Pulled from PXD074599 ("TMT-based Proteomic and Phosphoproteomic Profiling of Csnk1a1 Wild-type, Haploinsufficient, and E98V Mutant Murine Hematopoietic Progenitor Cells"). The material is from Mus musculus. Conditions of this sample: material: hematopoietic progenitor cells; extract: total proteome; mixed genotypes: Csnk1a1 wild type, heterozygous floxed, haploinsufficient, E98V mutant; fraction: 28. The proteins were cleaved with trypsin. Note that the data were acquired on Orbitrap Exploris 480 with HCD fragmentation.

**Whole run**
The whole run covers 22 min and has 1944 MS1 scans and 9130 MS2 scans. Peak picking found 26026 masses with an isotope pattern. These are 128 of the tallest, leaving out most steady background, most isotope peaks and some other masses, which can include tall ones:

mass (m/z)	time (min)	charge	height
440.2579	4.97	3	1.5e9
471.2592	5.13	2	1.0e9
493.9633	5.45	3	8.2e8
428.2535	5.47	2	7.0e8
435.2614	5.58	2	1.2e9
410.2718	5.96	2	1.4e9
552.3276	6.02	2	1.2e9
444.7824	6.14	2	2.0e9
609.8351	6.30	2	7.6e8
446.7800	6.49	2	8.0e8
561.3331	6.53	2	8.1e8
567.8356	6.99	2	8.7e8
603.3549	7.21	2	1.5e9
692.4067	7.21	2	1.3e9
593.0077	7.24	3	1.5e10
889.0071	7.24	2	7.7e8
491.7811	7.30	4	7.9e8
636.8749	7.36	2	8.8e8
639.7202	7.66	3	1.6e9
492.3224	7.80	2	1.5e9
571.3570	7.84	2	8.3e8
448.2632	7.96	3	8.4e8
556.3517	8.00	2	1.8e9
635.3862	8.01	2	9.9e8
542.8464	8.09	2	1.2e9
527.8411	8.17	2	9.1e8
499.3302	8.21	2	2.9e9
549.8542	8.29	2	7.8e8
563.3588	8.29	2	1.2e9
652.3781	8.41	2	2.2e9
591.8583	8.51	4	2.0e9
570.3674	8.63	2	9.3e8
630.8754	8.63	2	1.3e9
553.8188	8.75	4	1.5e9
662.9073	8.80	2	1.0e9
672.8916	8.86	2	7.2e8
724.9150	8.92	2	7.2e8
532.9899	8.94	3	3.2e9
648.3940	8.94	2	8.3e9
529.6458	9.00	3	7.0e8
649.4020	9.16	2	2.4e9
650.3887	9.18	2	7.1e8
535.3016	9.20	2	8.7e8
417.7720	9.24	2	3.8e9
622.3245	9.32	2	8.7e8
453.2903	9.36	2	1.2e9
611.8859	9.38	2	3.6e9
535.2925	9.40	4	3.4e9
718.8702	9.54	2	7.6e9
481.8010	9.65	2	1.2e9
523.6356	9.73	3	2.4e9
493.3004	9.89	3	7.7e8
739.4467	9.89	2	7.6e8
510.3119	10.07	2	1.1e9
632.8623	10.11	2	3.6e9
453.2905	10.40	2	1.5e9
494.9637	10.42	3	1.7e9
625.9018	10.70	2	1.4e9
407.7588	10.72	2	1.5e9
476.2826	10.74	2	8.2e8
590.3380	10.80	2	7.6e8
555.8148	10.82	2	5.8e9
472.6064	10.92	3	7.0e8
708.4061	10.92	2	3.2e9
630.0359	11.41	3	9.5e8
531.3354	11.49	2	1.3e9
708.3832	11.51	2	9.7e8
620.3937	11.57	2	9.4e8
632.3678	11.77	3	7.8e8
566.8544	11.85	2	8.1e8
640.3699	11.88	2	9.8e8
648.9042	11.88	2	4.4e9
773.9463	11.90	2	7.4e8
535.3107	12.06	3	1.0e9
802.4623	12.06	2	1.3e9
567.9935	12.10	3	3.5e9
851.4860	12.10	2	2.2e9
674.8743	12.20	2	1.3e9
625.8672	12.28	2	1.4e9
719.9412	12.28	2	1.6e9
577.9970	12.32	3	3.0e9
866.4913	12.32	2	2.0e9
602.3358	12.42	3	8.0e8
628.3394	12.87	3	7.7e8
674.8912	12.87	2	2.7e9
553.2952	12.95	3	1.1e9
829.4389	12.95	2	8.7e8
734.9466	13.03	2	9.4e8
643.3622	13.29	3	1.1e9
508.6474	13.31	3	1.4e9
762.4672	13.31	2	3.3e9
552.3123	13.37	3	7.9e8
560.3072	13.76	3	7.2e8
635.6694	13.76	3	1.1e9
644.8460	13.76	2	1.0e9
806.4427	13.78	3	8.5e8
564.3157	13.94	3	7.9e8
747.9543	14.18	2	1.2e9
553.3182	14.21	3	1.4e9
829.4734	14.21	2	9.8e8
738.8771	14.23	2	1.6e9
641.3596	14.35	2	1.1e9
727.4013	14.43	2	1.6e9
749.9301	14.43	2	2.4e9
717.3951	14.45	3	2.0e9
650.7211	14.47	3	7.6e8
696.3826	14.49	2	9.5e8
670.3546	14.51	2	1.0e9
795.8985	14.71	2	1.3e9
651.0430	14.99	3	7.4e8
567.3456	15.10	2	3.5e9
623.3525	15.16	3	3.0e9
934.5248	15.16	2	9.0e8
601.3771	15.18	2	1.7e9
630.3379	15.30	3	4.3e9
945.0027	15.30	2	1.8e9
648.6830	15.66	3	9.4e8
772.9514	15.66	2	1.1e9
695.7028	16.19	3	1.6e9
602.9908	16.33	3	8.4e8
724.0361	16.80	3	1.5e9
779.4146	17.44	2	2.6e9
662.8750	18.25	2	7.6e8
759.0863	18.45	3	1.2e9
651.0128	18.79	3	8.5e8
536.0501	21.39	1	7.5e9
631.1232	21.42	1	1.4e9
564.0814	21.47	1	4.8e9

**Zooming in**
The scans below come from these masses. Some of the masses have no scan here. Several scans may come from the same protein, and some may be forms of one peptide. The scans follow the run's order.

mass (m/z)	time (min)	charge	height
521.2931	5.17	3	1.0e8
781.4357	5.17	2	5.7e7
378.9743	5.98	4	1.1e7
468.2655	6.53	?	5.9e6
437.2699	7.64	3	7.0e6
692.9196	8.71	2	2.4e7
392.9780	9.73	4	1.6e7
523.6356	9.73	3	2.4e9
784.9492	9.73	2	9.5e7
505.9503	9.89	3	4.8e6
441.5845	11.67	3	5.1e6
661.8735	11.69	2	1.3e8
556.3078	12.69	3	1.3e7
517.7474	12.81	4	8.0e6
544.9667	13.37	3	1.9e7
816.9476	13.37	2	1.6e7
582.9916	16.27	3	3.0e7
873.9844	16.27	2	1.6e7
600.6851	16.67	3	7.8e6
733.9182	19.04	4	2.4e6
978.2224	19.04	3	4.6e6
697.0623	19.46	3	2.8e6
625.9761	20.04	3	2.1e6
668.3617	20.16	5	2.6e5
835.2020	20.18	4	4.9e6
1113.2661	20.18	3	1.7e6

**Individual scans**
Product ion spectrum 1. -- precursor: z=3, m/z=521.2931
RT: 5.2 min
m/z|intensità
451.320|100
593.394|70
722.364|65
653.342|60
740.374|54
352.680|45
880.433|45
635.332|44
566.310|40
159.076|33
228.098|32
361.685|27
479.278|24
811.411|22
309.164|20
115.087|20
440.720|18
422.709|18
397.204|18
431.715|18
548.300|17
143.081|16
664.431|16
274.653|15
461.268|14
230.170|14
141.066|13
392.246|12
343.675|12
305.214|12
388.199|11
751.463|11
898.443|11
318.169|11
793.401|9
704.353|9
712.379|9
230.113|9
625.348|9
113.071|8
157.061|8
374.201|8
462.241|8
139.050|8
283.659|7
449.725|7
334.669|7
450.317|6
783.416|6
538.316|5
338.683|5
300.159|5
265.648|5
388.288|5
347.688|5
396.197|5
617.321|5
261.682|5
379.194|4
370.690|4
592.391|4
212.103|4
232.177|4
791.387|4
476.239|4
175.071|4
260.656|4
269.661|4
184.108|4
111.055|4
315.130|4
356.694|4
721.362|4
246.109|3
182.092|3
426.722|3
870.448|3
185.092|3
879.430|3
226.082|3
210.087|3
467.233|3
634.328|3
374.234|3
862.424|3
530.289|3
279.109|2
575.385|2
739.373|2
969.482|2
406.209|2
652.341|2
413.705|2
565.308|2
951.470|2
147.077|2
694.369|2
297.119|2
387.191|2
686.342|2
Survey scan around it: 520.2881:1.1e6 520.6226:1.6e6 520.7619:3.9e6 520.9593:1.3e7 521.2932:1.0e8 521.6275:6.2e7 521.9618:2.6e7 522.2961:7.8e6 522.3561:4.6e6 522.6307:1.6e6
Suggested sequence: [+304.2071]-SSSSSASAAAK[+304.2071]
Estimated probability: 99%
Not ruled out: none found
Source protein: Hydroxyacyl-coenzyme A dehydrogenase, mitochondrial (Hadh, Q61425)
Identified fragments: 115.087 is int. AA-CO, 141.066 is int. SA-H2O, 143.081 is int. AA, 147.077 is int. SS-CO, 157.061 is int. SS-H2O, 159.076 is int. SA, 175.071 is int. SS, 212.103 is int. ASA-H2O, 228.098 is int. SSA-H2O, 230.113 is int. ASA, 246.109 is int. SSA, 261.682 is y2++, 305.214 is cleaved tag, 392.246 is b1, 451.320 is y1, 461.268 is b2-H2O, 479.278 is b2, 538.316 is a3, 548.300 is b3-H2O, 566.310 is b3, 575.385 is y3-H2O, 593.394 is y3, 625.348 is a4, 635.332 is b4-H2O, 653.342 is b4, 664.431 is y4, 712.379 is a5, 722.364 is b5-H2O, 740.374 is b5, 751.463 is y5, 783.416 is a6, 793.401 is b6-H2O, 811.411 is b6, 870.448 is a7, 880.433 is b7-H2O, 898.443 is b7, 951.470 is b8-H2O, 969.482 is b8

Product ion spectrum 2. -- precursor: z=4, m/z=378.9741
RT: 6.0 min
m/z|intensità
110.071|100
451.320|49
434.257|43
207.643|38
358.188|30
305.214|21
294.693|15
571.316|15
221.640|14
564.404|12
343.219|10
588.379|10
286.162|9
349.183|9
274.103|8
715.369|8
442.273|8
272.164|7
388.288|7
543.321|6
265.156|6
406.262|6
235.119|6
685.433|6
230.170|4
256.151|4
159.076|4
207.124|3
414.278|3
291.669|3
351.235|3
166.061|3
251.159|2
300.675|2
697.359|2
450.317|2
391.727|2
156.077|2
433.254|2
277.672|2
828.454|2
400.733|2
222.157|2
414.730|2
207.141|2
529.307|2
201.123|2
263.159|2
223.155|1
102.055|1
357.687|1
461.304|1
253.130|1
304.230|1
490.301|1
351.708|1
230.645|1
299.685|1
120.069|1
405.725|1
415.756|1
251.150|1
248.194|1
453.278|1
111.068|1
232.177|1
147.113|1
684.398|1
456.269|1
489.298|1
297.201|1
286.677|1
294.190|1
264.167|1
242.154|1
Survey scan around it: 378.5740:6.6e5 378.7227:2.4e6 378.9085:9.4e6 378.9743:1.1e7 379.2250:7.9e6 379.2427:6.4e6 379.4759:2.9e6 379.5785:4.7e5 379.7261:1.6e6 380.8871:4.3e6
Suggested sequence: [+304.2071]-HSADLPHK[+304.2071]
Estimated probability: 99%
Not ruled out: none found
Source protein: Zinc finger protein 639 (Znf639, Q99KZ6)
Identified fragments: 110.071 is imm H, 159.076 is int. SA, 207.124 is int. PH-CO, 221.640 is b1++, 235.119 is int. PH, 256.151 is b2-H2O++, 265.156 is b2++, 274.103 is int. SAD, 291.669 is b3-H2O++, 294.693 is y2++, 300.675 is b3++, 305.214 is cleaved tag, 343.219 is y3++, 349.183 is b4-H2O++, 358.188 is b4++, 405.725 is b5-H2O++, 414.278 is a1, 414.730 is b5++, 442.273 is b1, 451.320 is y1, 529.307 is b2, 588.379 is y2, 685.433 is y3, 697.359 is b4-H2O, 715.369 is b4, 828.454 is b5

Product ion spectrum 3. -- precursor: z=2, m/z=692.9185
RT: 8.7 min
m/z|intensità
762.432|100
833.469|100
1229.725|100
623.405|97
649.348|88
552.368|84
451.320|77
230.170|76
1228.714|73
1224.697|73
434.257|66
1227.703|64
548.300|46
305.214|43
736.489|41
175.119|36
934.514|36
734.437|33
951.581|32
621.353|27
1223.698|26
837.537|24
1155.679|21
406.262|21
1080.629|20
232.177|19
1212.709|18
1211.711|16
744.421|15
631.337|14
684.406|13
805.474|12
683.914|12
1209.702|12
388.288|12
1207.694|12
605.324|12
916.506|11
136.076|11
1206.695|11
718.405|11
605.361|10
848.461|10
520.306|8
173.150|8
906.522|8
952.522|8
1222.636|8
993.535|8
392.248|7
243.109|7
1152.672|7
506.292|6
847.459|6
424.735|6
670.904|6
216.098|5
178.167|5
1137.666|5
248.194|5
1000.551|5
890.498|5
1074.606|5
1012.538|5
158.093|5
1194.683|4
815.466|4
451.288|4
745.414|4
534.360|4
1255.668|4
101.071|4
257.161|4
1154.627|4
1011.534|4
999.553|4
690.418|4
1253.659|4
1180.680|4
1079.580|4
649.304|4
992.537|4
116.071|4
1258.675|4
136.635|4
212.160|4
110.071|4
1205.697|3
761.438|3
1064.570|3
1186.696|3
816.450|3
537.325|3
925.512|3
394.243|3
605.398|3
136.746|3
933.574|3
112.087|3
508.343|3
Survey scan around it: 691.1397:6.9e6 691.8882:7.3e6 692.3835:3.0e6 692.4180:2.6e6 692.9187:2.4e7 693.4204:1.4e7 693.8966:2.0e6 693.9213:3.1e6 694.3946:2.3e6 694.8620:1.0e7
Suggested sequence: [+304.2071]-ENTLATK[+304.2071]
Estimated probability: 55%
Not ruled out: [+304.2071]-ENTIATK[+304.2071], probability 40%
I/L variants: identical fragment masses.
Source protein: Disabled homolog 2-interacting protein (Dab2ip, Q3UHC7) (or a close relative)
Identified fragments, taking the likeliest candidate: 216.098 is int. NT, 305.214 is cleaved tag, 406.262 is a1, 434.257 is b1, 451.320 is y1, 520.306 is a2, 534.360 is y2-H2O, 548.300 is b2, 552.368 is y2, 605.398 is y3-H2O, 621.353 is a3, 623.405 is y3, 631.337 is b3-H2O, 649.348 is b3, 683.914 is p-H2O++, 684.406 is p-NH3++, 734.437 is a4, 736.489 is y4, 744.421 is b4-H2O, 762.432 is b4, 805.474 is a5, 816.450 is b5-NH3, 833.469 is b5, 837.537 is y5, 906.522 is a6, 916.506 is b6-H2O, 933.574 is y6-H2O, 934.514 is b6, 951.581 is y6

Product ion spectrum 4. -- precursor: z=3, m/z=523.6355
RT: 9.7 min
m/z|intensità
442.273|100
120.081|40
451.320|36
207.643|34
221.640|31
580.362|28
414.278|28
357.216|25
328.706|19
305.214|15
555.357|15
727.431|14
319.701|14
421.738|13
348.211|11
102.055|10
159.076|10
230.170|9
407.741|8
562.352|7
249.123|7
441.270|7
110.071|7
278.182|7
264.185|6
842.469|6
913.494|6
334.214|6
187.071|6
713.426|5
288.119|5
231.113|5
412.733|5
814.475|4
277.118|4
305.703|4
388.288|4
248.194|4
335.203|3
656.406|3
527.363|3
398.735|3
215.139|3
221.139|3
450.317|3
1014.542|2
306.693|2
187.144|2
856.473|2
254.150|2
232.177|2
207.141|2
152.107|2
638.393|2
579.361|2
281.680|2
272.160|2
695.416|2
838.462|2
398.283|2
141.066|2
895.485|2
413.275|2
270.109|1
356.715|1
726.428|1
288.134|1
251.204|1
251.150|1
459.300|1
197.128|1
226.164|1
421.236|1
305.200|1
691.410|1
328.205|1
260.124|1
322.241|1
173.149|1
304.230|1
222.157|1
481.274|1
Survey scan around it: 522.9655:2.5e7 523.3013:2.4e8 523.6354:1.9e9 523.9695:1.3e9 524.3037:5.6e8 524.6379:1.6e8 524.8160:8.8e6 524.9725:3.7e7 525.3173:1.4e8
Suggested sequence: [+304.2071]-HLTGEFEK[+304.2071]
Estimated probability: 99%
Not ruled out: none found
Source protein: GTP-binding nuclear protein Ran, testis-specific isoform (Rasl2-9, Q61820) (or a close relative)
Identified fragments: 102.055 is imm E, 110.071 is imm H, 120.081 is imm F, 141.066 is int. TG-H2O, 159.076 is int. TG, 187.071 is int. GE, 187.144 is int. LT-CO, 197.128 is int. LT-H2O, 215.139 is int. LT, 221.640 is b1++, 226.164 is y1++, 249.123 is int. EF-CO, 254.150 is int. LTG-H2O, 270.109 is int. TGE-H2O, 272.160 is int. LTG, 277.118 is int. EF, 278.182 is b2++, 281.680 is y2-H2O++, 288.119 is int. TGE, 305.214 is cleaved tag, 319.701 is b3-H2O++, 328.706 is b3++, 348.211 is b4-H2O++, 357.216 is b4++, 412.733 is b5-H2O++, 414.278 is a1, 421.738 is b5++, 442.273 is b1, 451.320 is y1, 527.363 is a2, 555.357 is b2, 562.352 is y2-H2O, 580.362 is y2, 638.393 is b3-H2O, 656.406 is b3, 695.416 is b4-H2O, 713.426 is b4, 727.431 is y3, 814.475 is a5, 838.462 is y4-H2O, 842.469 is b5, 856.473 is y4, 895.485 is y5-H2O, 913.494 is y5, 1014.542 is y6

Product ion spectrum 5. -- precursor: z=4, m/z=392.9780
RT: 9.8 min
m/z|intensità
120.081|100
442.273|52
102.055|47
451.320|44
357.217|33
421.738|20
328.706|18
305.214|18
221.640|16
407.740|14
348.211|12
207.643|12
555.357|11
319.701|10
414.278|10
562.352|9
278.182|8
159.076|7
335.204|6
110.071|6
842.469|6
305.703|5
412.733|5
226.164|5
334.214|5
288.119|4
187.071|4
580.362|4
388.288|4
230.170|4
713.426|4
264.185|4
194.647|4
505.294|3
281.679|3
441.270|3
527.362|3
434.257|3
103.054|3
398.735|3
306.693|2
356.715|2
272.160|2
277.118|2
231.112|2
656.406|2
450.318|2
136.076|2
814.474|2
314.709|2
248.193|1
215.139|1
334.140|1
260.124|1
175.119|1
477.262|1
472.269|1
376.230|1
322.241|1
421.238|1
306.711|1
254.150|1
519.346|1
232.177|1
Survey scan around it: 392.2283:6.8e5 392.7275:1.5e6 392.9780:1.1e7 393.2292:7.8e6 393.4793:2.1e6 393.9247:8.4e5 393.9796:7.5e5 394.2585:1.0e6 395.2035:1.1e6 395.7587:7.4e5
The same neutral mass as scan 4, at another charge and at about the same time. The peaks in common include scan 4's b3++, b4, b4++, b5, b5++, y1, y1++ and y2.
Suggested sequence: [+304.2071]-HLTGEFEK[+304.2071]
Estimated probability: 99%
Not ruled out: none found
Source protein: GTP-binding nuclear protein Ran, testis-specific isoform (Rasl2-9, Q61820) (or a close relative)
Identified fragments: 102.055 is imm E, 110.071 is imm H, 120.081 is imm F, 159.076 is int. TG, 187.071 is int. GE, 215.139 is int. LT, 221.640 is b1++, 226.164 is y1++, 254.150 is int. LTG-H2O, 272.160 is int. LTG, 277.118 is int. EF, 278.182 is b2++, 281.679 is y2-H2O++, 288.119 is int. TGE, 305.214 is cleaved tag, 319.701 is b3-H2O++, 328.706 is b3++, 334.140 is int. GEF, 348.211 is b4-H2O++, 357.217 is b4++, 412.733 is b5-H2O++, 414.278 is a1, 421.738 is b5++, 442.273 is b1, 451.320 is y1, 527.362 is a2, 555.357 is b2, 562.352 is y2-H2O, 580.362 is y2, 656.406 is b3, 713.426 is b4, 814.474 is a5, 842.469 is b5

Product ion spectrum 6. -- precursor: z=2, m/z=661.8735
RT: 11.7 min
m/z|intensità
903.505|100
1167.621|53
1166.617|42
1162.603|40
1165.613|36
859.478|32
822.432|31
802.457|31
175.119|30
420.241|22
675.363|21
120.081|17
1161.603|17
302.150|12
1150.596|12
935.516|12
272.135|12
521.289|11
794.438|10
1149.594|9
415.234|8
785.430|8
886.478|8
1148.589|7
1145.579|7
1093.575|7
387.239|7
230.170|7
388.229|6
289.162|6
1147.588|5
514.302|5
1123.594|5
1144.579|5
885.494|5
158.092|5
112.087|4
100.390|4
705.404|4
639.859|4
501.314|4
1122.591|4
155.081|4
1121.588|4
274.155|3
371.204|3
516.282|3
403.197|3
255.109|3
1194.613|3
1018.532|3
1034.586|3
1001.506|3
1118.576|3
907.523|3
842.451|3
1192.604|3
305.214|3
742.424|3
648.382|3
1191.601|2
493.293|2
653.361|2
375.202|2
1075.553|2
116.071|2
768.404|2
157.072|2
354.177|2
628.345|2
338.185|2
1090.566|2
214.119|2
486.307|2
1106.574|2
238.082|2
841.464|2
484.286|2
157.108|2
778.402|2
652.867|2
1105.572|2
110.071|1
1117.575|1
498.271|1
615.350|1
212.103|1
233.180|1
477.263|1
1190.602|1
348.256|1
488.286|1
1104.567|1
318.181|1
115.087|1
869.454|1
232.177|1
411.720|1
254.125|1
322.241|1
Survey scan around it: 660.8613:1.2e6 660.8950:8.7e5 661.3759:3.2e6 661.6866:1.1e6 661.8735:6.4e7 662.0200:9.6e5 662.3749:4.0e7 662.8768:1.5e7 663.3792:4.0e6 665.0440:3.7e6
Suggested sequence: [+304.2071]-DTPGFIVNR
Estimated probability: 99%
Not ruled out: none found
Source protein: Hydroxyacyl-coenzyme A dehydrogenase, mitochondrial (Hadh, Q61425)
Identified fragments: 112.087 is imm R-NH3, 120.081 is imm F, 155.081 is int. PG, 157.108 is y1-H2O, 158.092 is y1-NH3, 175.119 is y1, 214.119 is int. VN, 272.135 is y2-NH3, 289.162 is y2, 302.150 is int. PGF, 305.214 is cleaved tag, 318.181 is int. GFI, 371.204 is y3-NH3, 388.229 is y3, 403.197 is int. TPGF, 415.234 is int. PGFI, 420.241 is b1, 484.286 is y4-NH3, 493.293 is a2, 501.314 is y4, 514.302 is int. PGFIV, 521.289 is b2, 628.345 is int. PGFIVN, 648.382 is y5, 652.867 is p-H2O++, 653.361 is p-NH3++, 675.363 is b4, 705.404 is y6, 785.430 is y7-NH3, 794.438 is a5, 802.457 is y7, 822.432 is b5, 885.494 is y8-H2O, 886.478 is y8-NH3, 903.505 is y8, 907.523 is a6, 935.516 is b6, 1034.586 is b7

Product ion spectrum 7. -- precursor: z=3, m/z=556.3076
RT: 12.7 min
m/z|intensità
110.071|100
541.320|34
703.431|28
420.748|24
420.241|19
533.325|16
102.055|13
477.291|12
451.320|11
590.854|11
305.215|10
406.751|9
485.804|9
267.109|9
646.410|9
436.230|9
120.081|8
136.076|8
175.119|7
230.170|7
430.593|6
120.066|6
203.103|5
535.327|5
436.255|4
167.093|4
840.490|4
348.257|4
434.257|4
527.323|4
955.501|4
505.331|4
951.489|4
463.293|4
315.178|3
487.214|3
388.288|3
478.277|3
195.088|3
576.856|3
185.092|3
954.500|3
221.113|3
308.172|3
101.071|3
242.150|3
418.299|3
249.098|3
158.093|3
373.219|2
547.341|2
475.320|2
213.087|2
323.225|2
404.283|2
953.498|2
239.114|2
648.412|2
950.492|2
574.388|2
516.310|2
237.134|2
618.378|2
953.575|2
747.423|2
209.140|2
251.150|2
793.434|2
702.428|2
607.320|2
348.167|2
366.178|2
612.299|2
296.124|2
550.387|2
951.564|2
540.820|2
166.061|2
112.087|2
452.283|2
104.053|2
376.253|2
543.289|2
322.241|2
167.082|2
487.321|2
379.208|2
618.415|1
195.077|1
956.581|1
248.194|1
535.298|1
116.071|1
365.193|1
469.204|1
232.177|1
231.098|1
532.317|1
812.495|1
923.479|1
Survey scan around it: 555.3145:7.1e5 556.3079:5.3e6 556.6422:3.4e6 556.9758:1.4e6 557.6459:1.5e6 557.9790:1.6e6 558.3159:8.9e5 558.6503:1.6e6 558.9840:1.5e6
Suggested sequence: [+304.2071]-DLLGHLQVHETT
Estimated probability: 99%
Not ruled out: none found
Source protein: Zinc finger protein 639 (Znf639, Q99KZ6)
Identified fragments: 101.071 is imm Q, 102.055 is y1-H2O, 110.071 is imm H, 120.066 is y1, 167.093 is int. GH-CO, 195.088 is int. GH, 203.103 is y2-H2O, 209.140 is int. VH-CO, 213.087 is int. ET-H2O, 221.113 is y2, 231.098 is int. ET, 237.134 is int. VH, 239.114 is int. HE-CO, 242.150 is int. LQ, 249.098 is int. HE-H2O, 251.150 is int. HL, 267.109 is int. HE, 305.215 is cleaved tag, 308.172 is int. LGH, 348.167 is int. VHE-H2O, 365.193 is int. QVH, 366.178 is int. VHE, 379.208 is int. HLQ, 420.241 is b1, 420.748 is b5++, 436.230 is int. GHLQ, 469.204 is y4-H2O, 477.291 is b6++, 478.277 is int. HLQV, 487.214 is y4, 505.331 is a2, 532.317 is b7-H2O++, 533.325 is b2, 541.320 is b7++, 590.854 is b8++, 618.415 is a3, 646.410 is b3, 703.431 is b4, 812.495 is a5, 840.490 is b5, 953.575 is b6

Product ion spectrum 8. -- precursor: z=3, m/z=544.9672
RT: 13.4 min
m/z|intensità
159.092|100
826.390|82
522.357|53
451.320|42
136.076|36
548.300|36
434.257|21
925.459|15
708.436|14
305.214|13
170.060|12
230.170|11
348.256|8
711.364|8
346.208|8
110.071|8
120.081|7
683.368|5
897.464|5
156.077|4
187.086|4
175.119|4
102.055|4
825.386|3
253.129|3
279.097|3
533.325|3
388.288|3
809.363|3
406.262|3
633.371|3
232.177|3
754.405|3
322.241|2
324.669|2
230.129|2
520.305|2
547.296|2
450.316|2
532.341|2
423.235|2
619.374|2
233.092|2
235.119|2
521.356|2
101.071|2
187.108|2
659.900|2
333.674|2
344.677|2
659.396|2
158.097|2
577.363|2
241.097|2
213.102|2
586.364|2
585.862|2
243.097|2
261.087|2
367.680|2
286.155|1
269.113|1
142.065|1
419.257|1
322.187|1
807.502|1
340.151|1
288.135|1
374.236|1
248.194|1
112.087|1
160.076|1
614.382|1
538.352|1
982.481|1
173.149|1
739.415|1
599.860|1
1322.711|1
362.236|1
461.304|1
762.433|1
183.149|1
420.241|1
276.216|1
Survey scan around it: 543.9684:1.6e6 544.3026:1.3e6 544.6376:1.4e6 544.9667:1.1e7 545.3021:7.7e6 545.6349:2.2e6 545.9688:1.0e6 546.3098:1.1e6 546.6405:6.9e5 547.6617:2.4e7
Suggested sequence: [+304.2071]-ENYDVWAK[+304.2071]
Estimated probability: 99%
Not ruled out: none found
Source protein: Rho GTPase-activating protein 25 (Arhgap25, Q8BYW1)
Identified fragments: 102.055 is imm E, 136.076 is imm Y, 159.092 is imm W, 279.097 is int. YD, 286.155 is int. VW, 305.214 is cleaved tag, 346.208 is y3-NH3++, 406.262 is a1, 434.257 is b1, 451.320 is y1, 520.305 is a2, 522.357 is y2, 548.300 is b2, 683.368 is a3, 708.436 is y3, 711.364 is b3, 807.502 is y4, 809.363 is b4-NH3, 826.390 is b4, 897.464 is a5, 925.459 is b5

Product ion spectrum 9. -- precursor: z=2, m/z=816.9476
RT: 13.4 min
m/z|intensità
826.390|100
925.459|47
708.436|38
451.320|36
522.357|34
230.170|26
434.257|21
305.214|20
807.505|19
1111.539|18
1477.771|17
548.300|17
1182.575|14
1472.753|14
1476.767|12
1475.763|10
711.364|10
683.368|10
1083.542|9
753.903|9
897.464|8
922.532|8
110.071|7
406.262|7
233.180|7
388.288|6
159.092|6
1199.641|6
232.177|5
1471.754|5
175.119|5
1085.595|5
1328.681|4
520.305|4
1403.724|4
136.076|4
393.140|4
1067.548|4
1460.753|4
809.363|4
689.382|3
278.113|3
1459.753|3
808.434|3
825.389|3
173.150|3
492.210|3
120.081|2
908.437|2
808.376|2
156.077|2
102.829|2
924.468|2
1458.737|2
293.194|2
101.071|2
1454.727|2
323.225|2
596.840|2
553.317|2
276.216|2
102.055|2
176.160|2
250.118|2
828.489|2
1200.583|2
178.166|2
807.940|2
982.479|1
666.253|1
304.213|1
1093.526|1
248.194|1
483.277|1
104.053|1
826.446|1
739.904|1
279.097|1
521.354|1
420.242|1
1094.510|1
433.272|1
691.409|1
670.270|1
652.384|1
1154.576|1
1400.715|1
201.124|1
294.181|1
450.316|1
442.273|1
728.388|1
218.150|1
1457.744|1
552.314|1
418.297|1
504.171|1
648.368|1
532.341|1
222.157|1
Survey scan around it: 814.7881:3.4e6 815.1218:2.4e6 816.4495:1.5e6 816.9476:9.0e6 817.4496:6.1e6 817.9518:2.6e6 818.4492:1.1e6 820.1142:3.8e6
Same neutral mass as scan 8, at another charge and at about the same time. The peaks in common include scan 8's b2, b3, b4, b5, y1, y2, y3 and y4.
Suggested sequence: [+304.2071]-ENYDVWAK[+304.2071]
Estimated probability: 99%
Not ruled out: none found
Source protein: Rho GTPase-activating protein 25 (Arhgap25, Q8BYW1)
Identified fragments: 102.055 is imm E, 136.076 is imm Y, 159.092 is imm W, 250.118 is int. NY-CO, 278.113 is int. NY, 279.097 is int. YD, 305.214 is cleaved tag, 393.140 is int. NYD, 406.262 is a1, 434.257 is b1, 451.320 is y1, 492.210 is int. NYDV, 520.305 is a2, 522.357 is y2, 548.300 is b2, 683.368 is a3, 691.409 is y3-NH3, 708.436 is y3, 711.364 is b3, 807.505 is y4, 807.940 is p-H2O++, 808.376 is b4-H2O, 808.434 is p-NH3++, 809.363 is b4-NH3, 826.390 is b4, 897.464 is a5, 908.437 is b5-NH3, 922.532 is y5, 925.459 is b5, 1083.542 is a6, 1085.595 is y6, 1093.526 is b6-H2O, 1094.510 is b6-NH3, 1111.539 is b6, 1154.576 is a7, 1182.575 is b7, 1199.641 is y7

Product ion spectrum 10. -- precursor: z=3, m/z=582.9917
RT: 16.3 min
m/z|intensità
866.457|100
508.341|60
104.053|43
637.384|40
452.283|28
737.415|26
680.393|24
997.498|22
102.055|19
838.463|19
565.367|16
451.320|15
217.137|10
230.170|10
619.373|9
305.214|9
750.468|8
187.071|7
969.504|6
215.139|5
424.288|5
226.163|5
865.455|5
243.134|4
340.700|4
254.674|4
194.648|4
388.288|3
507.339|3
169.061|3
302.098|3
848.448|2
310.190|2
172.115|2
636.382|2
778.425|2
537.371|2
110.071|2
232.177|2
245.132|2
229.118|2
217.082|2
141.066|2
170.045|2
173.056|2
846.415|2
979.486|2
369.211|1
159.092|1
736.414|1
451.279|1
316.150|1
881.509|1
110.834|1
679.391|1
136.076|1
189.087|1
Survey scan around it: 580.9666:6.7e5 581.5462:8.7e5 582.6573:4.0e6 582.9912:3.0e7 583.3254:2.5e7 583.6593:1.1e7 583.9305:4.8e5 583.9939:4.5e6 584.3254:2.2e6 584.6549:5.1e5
Suggested sequence: [+304.2071]-FIDGEMLEGK[+304.2071]
Estimated probability: 99%
Not ruled out: none found
Source protein: Histone-lysine N-methyltransferase SETD7 (Setd7, Q8VHL1)
Identified fragments: 102.055 is imm E, 104.053 is imm M, 169.061 is int. GE-H2O, 173.056 is int. DG, 187.071 is int. GE, 215.139 is int. LE-CO, 217.137 is int. ML-CO, 226.163 is y1++, 229.118 is int. ID, 243.134 is int. LE, 245.132 is int. ML, 254.674 is y2++, 302.098 is int. DGE, 305.214 is cleaved tag, 310.190 is y3-H2O++, 424.288 is a1, 451.320 is y1, 452.283 is b1, 508.341 is y2, 537.371 is a2, 565.367 is b2, 619.373 is y3-H2O, 637.384 is y3, 680.393 is b3, 737.415 is b4, 750.468 is y4, 838.463 is a5, 848.448 is b5-H2O, 866.457 is b5, 881.509 is y5, 969.504 is a6, 979.486 is b6-H2O, 997.498 is b6

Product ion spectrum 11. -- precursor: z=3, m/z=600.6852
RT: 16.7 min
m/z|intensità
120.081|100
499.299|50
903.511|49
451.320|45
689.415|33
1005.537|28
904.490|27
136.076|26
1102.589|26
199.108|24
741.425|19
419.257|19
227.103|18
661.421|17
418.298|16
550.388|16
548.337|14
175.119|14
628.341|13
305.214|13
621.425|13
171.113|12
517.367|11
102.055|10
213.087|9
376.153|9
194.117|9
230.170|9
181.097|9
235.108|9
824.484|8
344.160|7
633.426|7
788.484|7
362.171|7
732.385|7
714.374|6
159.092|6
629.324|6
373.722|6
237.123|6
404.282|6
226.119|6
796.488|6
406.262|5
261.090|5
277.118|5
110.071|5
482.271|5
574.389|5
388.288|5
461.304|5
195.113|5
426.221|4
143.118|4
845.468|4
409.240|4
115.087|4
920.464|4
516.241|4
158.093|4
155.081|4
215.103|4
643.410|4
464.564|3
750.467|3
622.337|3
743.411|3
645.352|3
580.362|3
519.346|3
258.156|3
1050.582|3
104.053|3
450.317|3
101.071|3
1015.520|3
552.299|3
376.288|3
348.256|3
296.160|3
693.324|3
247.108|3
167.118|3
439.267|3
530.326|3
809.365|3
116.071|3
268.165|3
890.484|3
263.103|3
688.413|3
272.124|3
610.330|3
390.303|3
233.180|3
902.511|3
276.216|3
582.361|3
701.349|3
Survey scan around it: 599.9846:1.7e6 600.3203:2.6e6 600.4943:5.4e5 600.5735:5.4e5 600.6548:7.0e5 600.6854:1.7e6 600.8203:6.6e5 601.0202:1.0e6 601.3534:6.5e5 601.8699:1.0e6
Suggested sequence: [+304.2071]-LVGDVDFEAVK[+304.2071]
Estimated probability: 99%
Not ruled out: none found
Source protein: Bifunctional methylenetetrahydrofolate dehydrogenase/cyclohydrolase 2, mitochondrial (Mthfd2l, D3YZG8)
Identified fragments: 102.055 is imm E, 120.081 is imm F, 272.124 is int. VGD, 305.214 is cleaved tag, 362.171 is int. VDF, 390.303 is a1, 418.298 is b1, 451.320 is y1, 517.367 is b2, 550.388 is y2, 574.389 is b3, 621.425 is y3, 661.421 is a4, 689.415 is b4, 750.467 is y4, 788.484 is b5, 903.511 is b6, 1050.582 is b7

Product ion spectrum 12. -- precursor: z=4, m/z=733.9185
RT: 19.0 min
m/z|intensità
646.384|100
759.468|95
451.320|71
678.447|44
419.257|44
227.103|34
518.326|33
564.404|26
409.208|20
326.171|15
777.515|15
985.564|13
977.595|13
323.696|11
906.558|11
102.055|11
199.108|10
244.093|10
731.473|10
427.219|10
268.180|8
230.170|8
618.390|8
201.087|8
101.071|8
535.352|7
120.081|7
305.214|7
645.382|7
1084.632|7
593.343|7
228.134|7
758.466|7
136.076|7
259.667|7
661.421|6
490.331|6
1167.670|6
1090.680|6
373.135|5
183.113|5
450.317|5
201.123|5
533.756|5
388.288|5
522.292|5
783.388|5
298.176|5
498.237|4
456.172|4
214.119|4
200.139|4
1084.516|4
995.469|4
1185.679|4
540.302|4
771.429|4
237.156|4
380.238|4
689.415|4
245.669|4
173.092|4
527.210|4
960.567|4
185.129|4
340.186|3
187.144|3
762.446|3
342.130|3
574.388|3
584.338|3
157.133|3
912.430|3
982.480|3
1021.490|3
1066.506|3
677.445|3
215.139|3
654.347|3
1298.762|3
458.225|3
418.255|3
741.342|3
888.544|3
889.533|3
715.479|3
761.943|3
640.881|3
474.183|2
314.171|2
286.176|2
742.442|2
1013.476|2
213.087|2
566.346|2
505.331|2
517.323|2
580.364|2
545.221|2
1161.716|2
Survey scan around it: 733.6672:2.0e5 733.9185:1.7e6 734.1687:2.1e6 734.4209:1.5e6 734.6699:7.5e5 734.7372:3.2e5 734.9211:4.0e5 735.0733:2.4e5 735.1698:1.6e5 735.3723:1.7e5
Suggested sequence: [+304.2071]-NVQLPEVTINEETALAEVNLK[+304.2071]
Estimated probability: 99%
Not ruled out: none found
Source protein: Exosome complex component RRP43 (Exosc8, Q9D753)
Identified fragments: 101.071 is imm Q, 102.055 is imm E, 157.133 is int. AL-CO, 173.092 is int. TA, 183.113 is int. VT-H2O, 185.129 is int. AL, 187.144 is int. TI-CO, 199.108 is int. PE-CO, 200.139 is int. VQ-CO, 201.087 is int. AE, 201.123 is int. VT, 214.119 is int. VN, 215.139 is int. TI, 227.103 is int. PE, 228.134 is int. VQ, 244.093 is int. NE, 286.176 is int. TAL, 305.214 is cleaved tag, 314.171 is int. LAE, 326.171 is int. PEV, 340.186 is int. LPE, 373.135 is int. NEE, 419.257 is b1, 427.219 is int. PEVT, 451.320 is y1, 458.225 is int. TINE, 474.183 is int. NEET, 490.331 is a2, 518.326 is b2, 540.302 is int. PEVTI, 564.404 is y2, 618.390 is a3, 646.384 is b3, 654.347 is int. PEVTIN, 661.421 is y3-NH3, 678.447 is y3, 731.473 is a4, 742.442 is b4-NH3, 759.468 is b4, 777.515 is y4, 888.544 is y5-H2O, 889.533 is y5-NH3, 906.558 is y5, 960.567 is y6-NH3, 977.595 is y6, 985.564 is b6, 1084.632 is b7, 1090.680 is y7, 1161.716 is y8, 1167.670 is b8-H2O, 1185.679 is b8, 1298.762 is b9

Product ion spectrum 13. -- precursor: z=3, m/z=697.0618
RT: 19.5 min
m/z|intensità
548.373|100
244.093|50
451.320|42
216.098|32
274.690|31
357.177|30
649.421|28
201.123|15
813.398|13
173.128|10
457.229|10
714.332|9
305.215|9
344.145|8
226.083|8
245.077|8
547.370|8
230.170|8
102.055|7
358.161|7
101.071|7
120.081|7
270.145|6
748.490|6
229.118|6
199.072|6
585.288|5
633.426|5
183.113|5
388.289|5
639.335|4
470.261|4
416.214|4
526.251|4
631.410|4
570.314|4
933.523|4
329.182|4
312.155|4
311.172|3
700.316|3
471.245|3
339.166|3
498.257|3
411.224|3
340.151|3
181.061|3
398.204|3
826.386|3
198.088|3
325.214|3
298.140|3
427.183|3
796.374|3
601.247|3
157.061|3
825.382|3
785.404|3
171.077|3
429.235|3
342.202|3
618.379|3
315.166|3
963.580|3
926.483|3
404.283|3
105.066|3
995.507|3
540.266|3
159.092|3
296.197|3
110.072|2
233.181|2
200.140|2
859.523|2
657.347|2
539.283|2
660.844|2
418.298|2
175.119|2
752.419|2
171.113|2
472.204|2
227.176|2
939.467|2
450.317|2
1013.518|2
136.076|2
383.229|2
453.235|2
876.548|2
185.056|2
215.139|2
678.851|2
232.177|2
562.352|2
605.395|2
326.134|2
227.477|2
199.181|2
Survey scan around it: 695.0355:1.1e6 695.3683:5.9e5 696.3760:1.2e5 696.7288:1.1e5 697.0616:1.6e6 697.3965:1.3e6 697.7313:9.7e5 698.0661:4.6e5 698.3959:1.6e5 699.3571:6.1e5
Suggested sequence: NEILDEVISLSQVTPK[+304.2071]
Estimated probability: 99%
Not ruled out: none found
Source protein: Dynamin-like GTPase OPA1, mitochondrial (Opa1, P58281)
Identified fragments: 101.071 is imm Q, 102.055 is imm E, 173.128 is int. IS-CO, 183.113 is int. IS-H2O, 199.181 is int. IL-CO, 201.123 is int. IS, 216.098 is a2, 226.083 is b2-H2O, 227.176 is int. IL, 229.118 is int. LD, 244.093 is b2, 245.077 is int. DE, 274.690 is y2++, 305.215 is cleaved tag, 315.166 is int. SQV, 325.214 is y3++, 326.134 is int. DEV-H2O, 329.182 is a3, 339.166 is b3-H2O, 340.151 is b3-NH3, 342.202 is int. ILD, 344.145 is int. DEV, 357.177 is b3, 358.161 is int. LDE, 416.214 is int. SLSQ, 429.235 is int. EVIS, 451.320 is y1, 453.235 is b4-NH3, 457.229 is int. LDEV, 470.261 is b4, 471.245 is int. EILD, 548.373 is y2, 585.288 is b5, 631.410 is y3-H2O, 649.421 is y3, 714.332 is b6, 748.490 is y4, 785.404 is a7, 796.374 is b7-NH3, 813.398 is b7, 859.523 is y5-NH3, 876.548 is y5, 926.483 is b8, 963.580 is y6, 995.507 is b9-H2O, 1013.518 is b9

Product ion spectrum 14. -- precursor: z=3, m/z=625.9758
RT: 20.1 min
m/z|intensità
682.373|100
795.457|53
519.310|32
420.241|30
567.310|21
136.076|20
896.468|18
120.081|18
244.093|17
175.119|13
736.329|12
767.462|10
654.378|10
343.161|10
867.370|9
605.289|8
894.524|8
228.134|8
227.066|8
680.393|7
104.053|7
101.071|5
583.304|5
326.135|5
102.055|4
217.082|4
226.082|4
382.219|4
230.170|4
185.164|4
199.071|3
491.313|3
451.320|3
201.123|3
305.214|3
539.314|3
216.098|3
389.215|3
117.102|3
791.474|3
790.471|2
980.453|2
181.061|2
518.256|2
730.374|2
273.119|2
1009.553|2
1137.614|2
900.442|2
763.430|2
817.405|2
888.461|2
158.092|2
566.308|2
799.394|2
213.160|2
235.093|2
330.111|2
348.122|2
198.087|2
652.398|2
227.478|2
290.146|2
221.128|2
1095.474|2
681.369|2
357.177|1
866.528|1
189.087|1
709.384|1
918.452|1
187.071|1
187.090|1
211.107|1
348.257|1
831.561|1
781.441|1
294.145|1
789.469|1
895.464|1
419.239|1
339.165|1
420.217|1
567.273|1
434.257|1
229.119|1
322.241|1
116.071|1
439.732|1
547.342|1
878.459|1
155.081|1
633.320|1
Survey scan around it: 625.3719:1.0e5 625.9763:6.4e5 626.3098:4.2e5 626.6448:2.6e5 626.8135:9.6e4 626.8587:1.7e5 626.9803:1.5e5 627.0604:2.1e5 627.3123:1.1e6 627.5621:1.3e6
Suggested sequence: [+304.2071]-DFLTDLMMSEVDR
Estimated probability: 99%
Not ruled out: none found
Source protein: Disabled homolog 2-interacting protein (Dab2ip, Q3UHC7)
Identified fragments: 102.055 is imm E, 104.053 is imm M, 120.081 is imm F, 158.092 is y1-NH3, 175.119 is y1, 273.119 is y2-NH3, 290.146 is y2, 294.145 is y5-H2O++, 305.214 is cleaved tag, 330.111 is int. MSE-H2O, 348.122 is int. MSE, 389.215 is y3, 420.241 is b1, 518.256 is y4, 539.314 is a2, 567.310 is b2, 605.289 is y5, 652.398 is a3, 680.393 is b3, 736.329 is y6, 763.430 is b4-H2O, 781.441 is b4, 867.370 is y7, 878.459 is b5-H2O, 896.468 is b5, 980.453 is y8, 1009.553 is b6, 1095.474 is y9

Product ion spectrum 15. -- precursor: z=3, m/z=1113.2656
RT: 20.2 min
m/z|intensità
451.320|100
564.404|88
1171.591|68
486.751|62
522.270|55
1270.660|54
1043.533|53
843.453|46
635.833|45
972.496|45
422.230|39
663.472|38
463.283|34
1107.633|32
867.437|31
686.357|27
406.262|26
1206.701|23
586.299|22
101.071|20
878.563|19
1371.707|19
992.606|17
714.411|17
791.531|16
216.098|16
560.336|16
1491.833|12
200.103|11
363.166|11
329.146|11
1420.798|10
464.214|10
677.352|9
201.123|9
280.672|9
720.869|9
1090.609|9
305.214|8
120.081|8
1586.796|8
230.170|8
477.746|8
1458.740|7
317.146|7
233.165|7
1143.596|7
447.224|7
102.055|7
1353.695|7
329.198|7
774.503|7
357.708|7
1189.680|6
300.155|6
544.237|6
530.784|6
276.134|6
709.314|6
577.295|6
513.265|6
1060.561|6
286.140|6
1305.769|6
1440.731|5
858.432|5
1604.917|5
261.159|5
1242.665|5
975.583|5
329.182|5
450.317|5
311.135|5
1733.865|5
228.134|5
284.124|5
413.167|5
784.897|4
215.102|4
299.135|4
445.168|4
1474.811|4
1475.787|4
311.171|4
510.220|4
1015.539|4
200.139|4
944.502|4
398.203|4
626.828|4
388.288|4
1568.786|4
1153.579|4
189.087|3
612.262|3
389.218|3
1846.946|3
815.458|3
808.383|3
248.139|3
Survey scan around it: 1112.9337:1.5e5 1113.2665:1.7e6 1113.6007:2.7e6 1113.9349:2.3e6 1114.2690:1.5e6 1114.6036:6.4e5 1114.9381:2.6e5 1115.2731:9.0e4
Suggested sequence: [+304.2071]-TGPPGEEAQVTSQFIADVVDNSQVIK[+304.2071]
Estimated probability: 99%
Not ruled out: none found
Source protein: Exosome complex component RRP43 (Exosc8, Q9D753)
Identified fragments: 101.071 is imm Q, 102.055 is imm E, 120.081 is imm F, 189.087 is int. TS, 200.103 is int. AQ, 200.139 is int. QV-CO, 201.123 is int. VT, 215.102 is int. DV, 216.098 is int. SQ, 228.134 is int. QV, 233.165 is int. FI-CO, 248.139 is int. QF-CO, 261.159 is int. FI, 276.134 is int. QF, 284.124 is int. PGE, 286.140 is int. ADV, 299.135 is int. TSQ-H2O, 300.155 is int. IAD, 305.214 is cleaved tag, 311.135 is int. EAQ-H2O, 311.171 is int. QVT-H2O, 317.146 is int. TSQ, 329.146 is int. EAQ, 329.182 is int. QVT, 363.166 is int. SQF, 389.218 is int. QFI, 406.262 is b1, 413.167 is int. PGEE, 445.168 is int. DNSQ, 447.224 is int. FIAD, 451.320 is y1, 463.283 is b2, 464.214 is int. TSQF, 510.220 is int. PPGEE, 560.336 is b3, 564.404 is y2, 612.262 is int. PGEEAQ, 663.472 is y3, 714.411 is b5, 774.503 is y4-NH3, 791.531 is y4, 815.458 is a6, 843.453 is b6, 878.563 is y5, 944.502 is a7, 972.496 is b7, 975.583 is y6-NH3, 992.606 is y6, 1015.539 is a8, 1043.533 is b8, 1090.609 is y7-NH3, 1107.633 is y7, 1143.596 is a9, 1153.579 is b9-H2O, 1171.591 is b9, 1189.680 is y8-NH3, 1206.701 is y8, 1242.665 is a10, 1270.660 is b10, 1305.769 is y9, 1353.695 is b11-H2O, 1371.707 is b11, 1420.798 is y10, 1440.731 is b12-H2O, 1458.740 is b12, 1474.811 is y11-NH3, 1491.833 is y11, 1568.786 is b13-H2O, 1586.796 is b13, 1604.917 is y12, 1733.865 is b14, 1846.946 is b15

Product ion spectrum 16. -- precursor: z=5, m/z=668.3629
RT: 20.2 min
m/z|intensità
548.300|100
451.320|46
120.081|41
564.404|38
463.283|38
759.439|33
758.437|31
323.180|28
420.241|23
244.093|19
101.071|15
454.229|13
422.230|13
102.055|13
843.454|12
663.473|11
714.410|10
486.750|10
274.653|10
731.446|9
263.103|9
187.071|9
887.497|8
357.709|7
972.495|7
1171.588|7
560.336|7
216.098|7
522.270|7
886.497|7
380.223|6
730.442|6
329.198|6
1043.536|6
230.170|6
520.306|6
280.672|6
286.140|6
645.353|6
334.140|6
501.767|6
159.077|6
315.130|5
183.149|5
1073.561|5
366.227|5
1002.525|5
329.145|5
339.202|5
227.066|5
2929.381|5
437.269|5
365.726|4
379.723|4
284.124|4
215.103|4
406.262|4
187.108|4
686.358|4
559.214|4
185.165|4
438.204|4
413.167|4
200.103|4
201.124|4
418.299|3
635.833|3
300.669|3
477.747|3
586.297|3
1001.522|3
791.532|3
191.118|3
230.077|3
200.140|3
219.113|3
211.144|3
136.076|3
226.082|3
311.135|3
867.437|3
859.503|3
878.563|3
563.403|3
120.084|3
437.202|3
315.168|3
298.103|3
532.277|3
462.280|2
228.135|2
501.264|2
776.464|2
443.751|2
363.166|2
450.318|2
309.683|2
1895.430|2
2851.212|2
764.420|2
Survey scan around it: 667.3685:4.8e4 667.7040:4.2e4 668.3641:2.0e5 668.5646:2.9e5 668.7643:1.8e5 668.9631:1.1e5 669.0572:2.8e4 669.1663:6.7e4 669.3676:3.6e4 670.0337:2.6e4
Same neutral mass as scan 15, at another charge and at about the same time. The peaks in common include scan 15's b7, b8, b9, y1, y2, y3, y4 and y5.
Suggested sequence: [+304.2071]-TGPPGEEAQVTSQFIADVVDNSQVIK[+304.2071]
Estimated probability: 99%
Not ruled out: none found
Source protein: Exosome complex component RRP43 (Exosc8, Q9D753)
Identified fragments: 101.071 is imm Q, 102.055 is imm E, 120.081 is imm F, 284.124 is int. PGE, 286.140 is int. ADV, 311.135 is int. EAQ-H2O, 315.168 is int. SQV, 329.145 is int. EAQ, 363.166 is int. SQF, 406.262 is b1, 413.167 is int. PGEE, 451.320 is y1, 463.283 is b2, 560.336 is b3, 564.404 is y2, 663.473 is y3, 714.410 is b5, 791.532 is y4, 843.454 is b6, 878.563 is y5, 972.495 is b7, 1043.536 is b8, 1171.588 is b9

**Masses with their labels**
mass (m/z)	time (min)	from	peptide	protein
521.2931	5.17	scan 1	[+304.2071]-SSSSSASAAAK[+304.2071]	Hadh
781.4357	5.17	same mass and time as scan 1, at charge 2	[+304.2071]-SSSSSASAAAK[+304.2071]	Hadh
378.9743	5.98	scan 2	[+304.2071]-HSADLPHK[+304.2071]	Znf639
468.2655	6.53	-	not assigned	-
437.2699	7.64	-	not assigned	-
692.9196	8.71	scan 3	[+304.2071]-ENTLATK[+304.2071] (I or L uncertain)	Dab2ip (or a close relative)
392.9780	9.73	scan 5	[+304.2071]-HLTGEFEK[+304.2071]	Rasl2-9 (or a close relative)
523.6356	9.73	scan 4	[+304.2071]-HLTGEFEK[+304.2071]	Rasl2-9 (or a close relative)
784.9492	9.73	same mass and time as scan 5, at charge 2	[+304.2071]-HLTGEFEK[+304.2071]	Rasl2-9 (or a close relative)
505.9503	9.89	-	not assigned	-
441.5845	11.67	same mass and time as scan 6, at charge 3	[+304.2071]-DTPGFIVNR	Hadh
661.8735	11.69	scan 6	[+304.2071]-DTPGFIVNR	Hadh
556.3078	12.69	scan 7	[+304.2071]-DLLGHLQVHETT	Znf639
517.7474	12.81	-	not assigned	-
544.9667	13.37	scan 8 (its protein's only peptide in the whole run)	[+304.2071]-ENYDVWAK[+304.2071]	Arhgap25 (rests on one peptide)
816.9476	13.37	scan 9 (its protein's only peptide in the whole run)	[+304.2071]-ENYDVWAK[+304.2071]	Arhgap25 (rests on one peptide)
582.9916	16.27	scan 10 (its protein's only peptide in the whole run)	[+304.2071]-FIDGEMLEGK[+304.2071]	Setd7 (rests on one peptide)
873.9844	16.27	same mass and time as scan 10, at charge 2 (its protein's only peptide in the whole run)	[+304.2071]-FIDGEMLEGK[+304.2071]	Setd7 (rests on one peptide)
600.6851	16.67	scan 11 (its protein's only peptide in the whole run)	[+304.2071]-LVGDVDFEAVK[+304.2071]	Mthfd2l (rests on one peptide)
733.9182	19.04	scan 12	[+304.2071]-NVQLPEVTINEETALAEVNLK[+304.2071]	Exosc8
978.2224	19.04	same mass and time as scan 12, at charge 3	[+304.2071]-NVQLPEVTINEETALAEVNLK[+304.2071]	Exosc8
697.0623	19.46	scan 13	NEILDEVISLSQVTPK[+304.2071]	Opa1
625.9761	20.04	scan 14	[+304.2071]-DFLTDLMMSEVDR	Dab2ip
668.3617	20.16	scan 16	[+304.2071]-TGPPGEEAQVTSQFIADVVDNSQVIK[+304.2071]	Exosc8
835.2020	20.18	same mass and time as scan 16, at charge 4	[+304.2071]-TGPPGEEAQVTSQFIADVVDNSQVIK[+304.2071]	Exosc8
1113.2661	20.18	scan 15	[+304.2071]-TGPPGEEAQVTSQFIADVVDNSQVIK[+304.2071]	Exosc8

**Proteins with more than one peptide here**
- Scans 1 and 6: 2 peptides of Hydroxyacyl-coenzyme A dehydrogenase, mitochondrial (Hadh, Q61425). These scans cover residues 13-23 and 213-221 of its 314 residues.
- Scans 2 and 7: 2 peptides of Zinc finger protein 639 (Znf639, Q99KZ6). These scans cover residues 454-461 and 474-485 of its 485 residues.
- Scans 3 and 14: 2 peptides of Disabled homolog 2-interacting protein (Dab2ip, Q3UHC7). These scans cover residues 391-403 and 414-420 of its 1189 residues. 1 of the peptides could also come from a close relative.
- Scans 12, 15 and 16: 2 peptides of Exosome complex component RRP43 (Exosc8, Q9D753). These scans cover residues 95-120 and 162-182 of its 276 residues.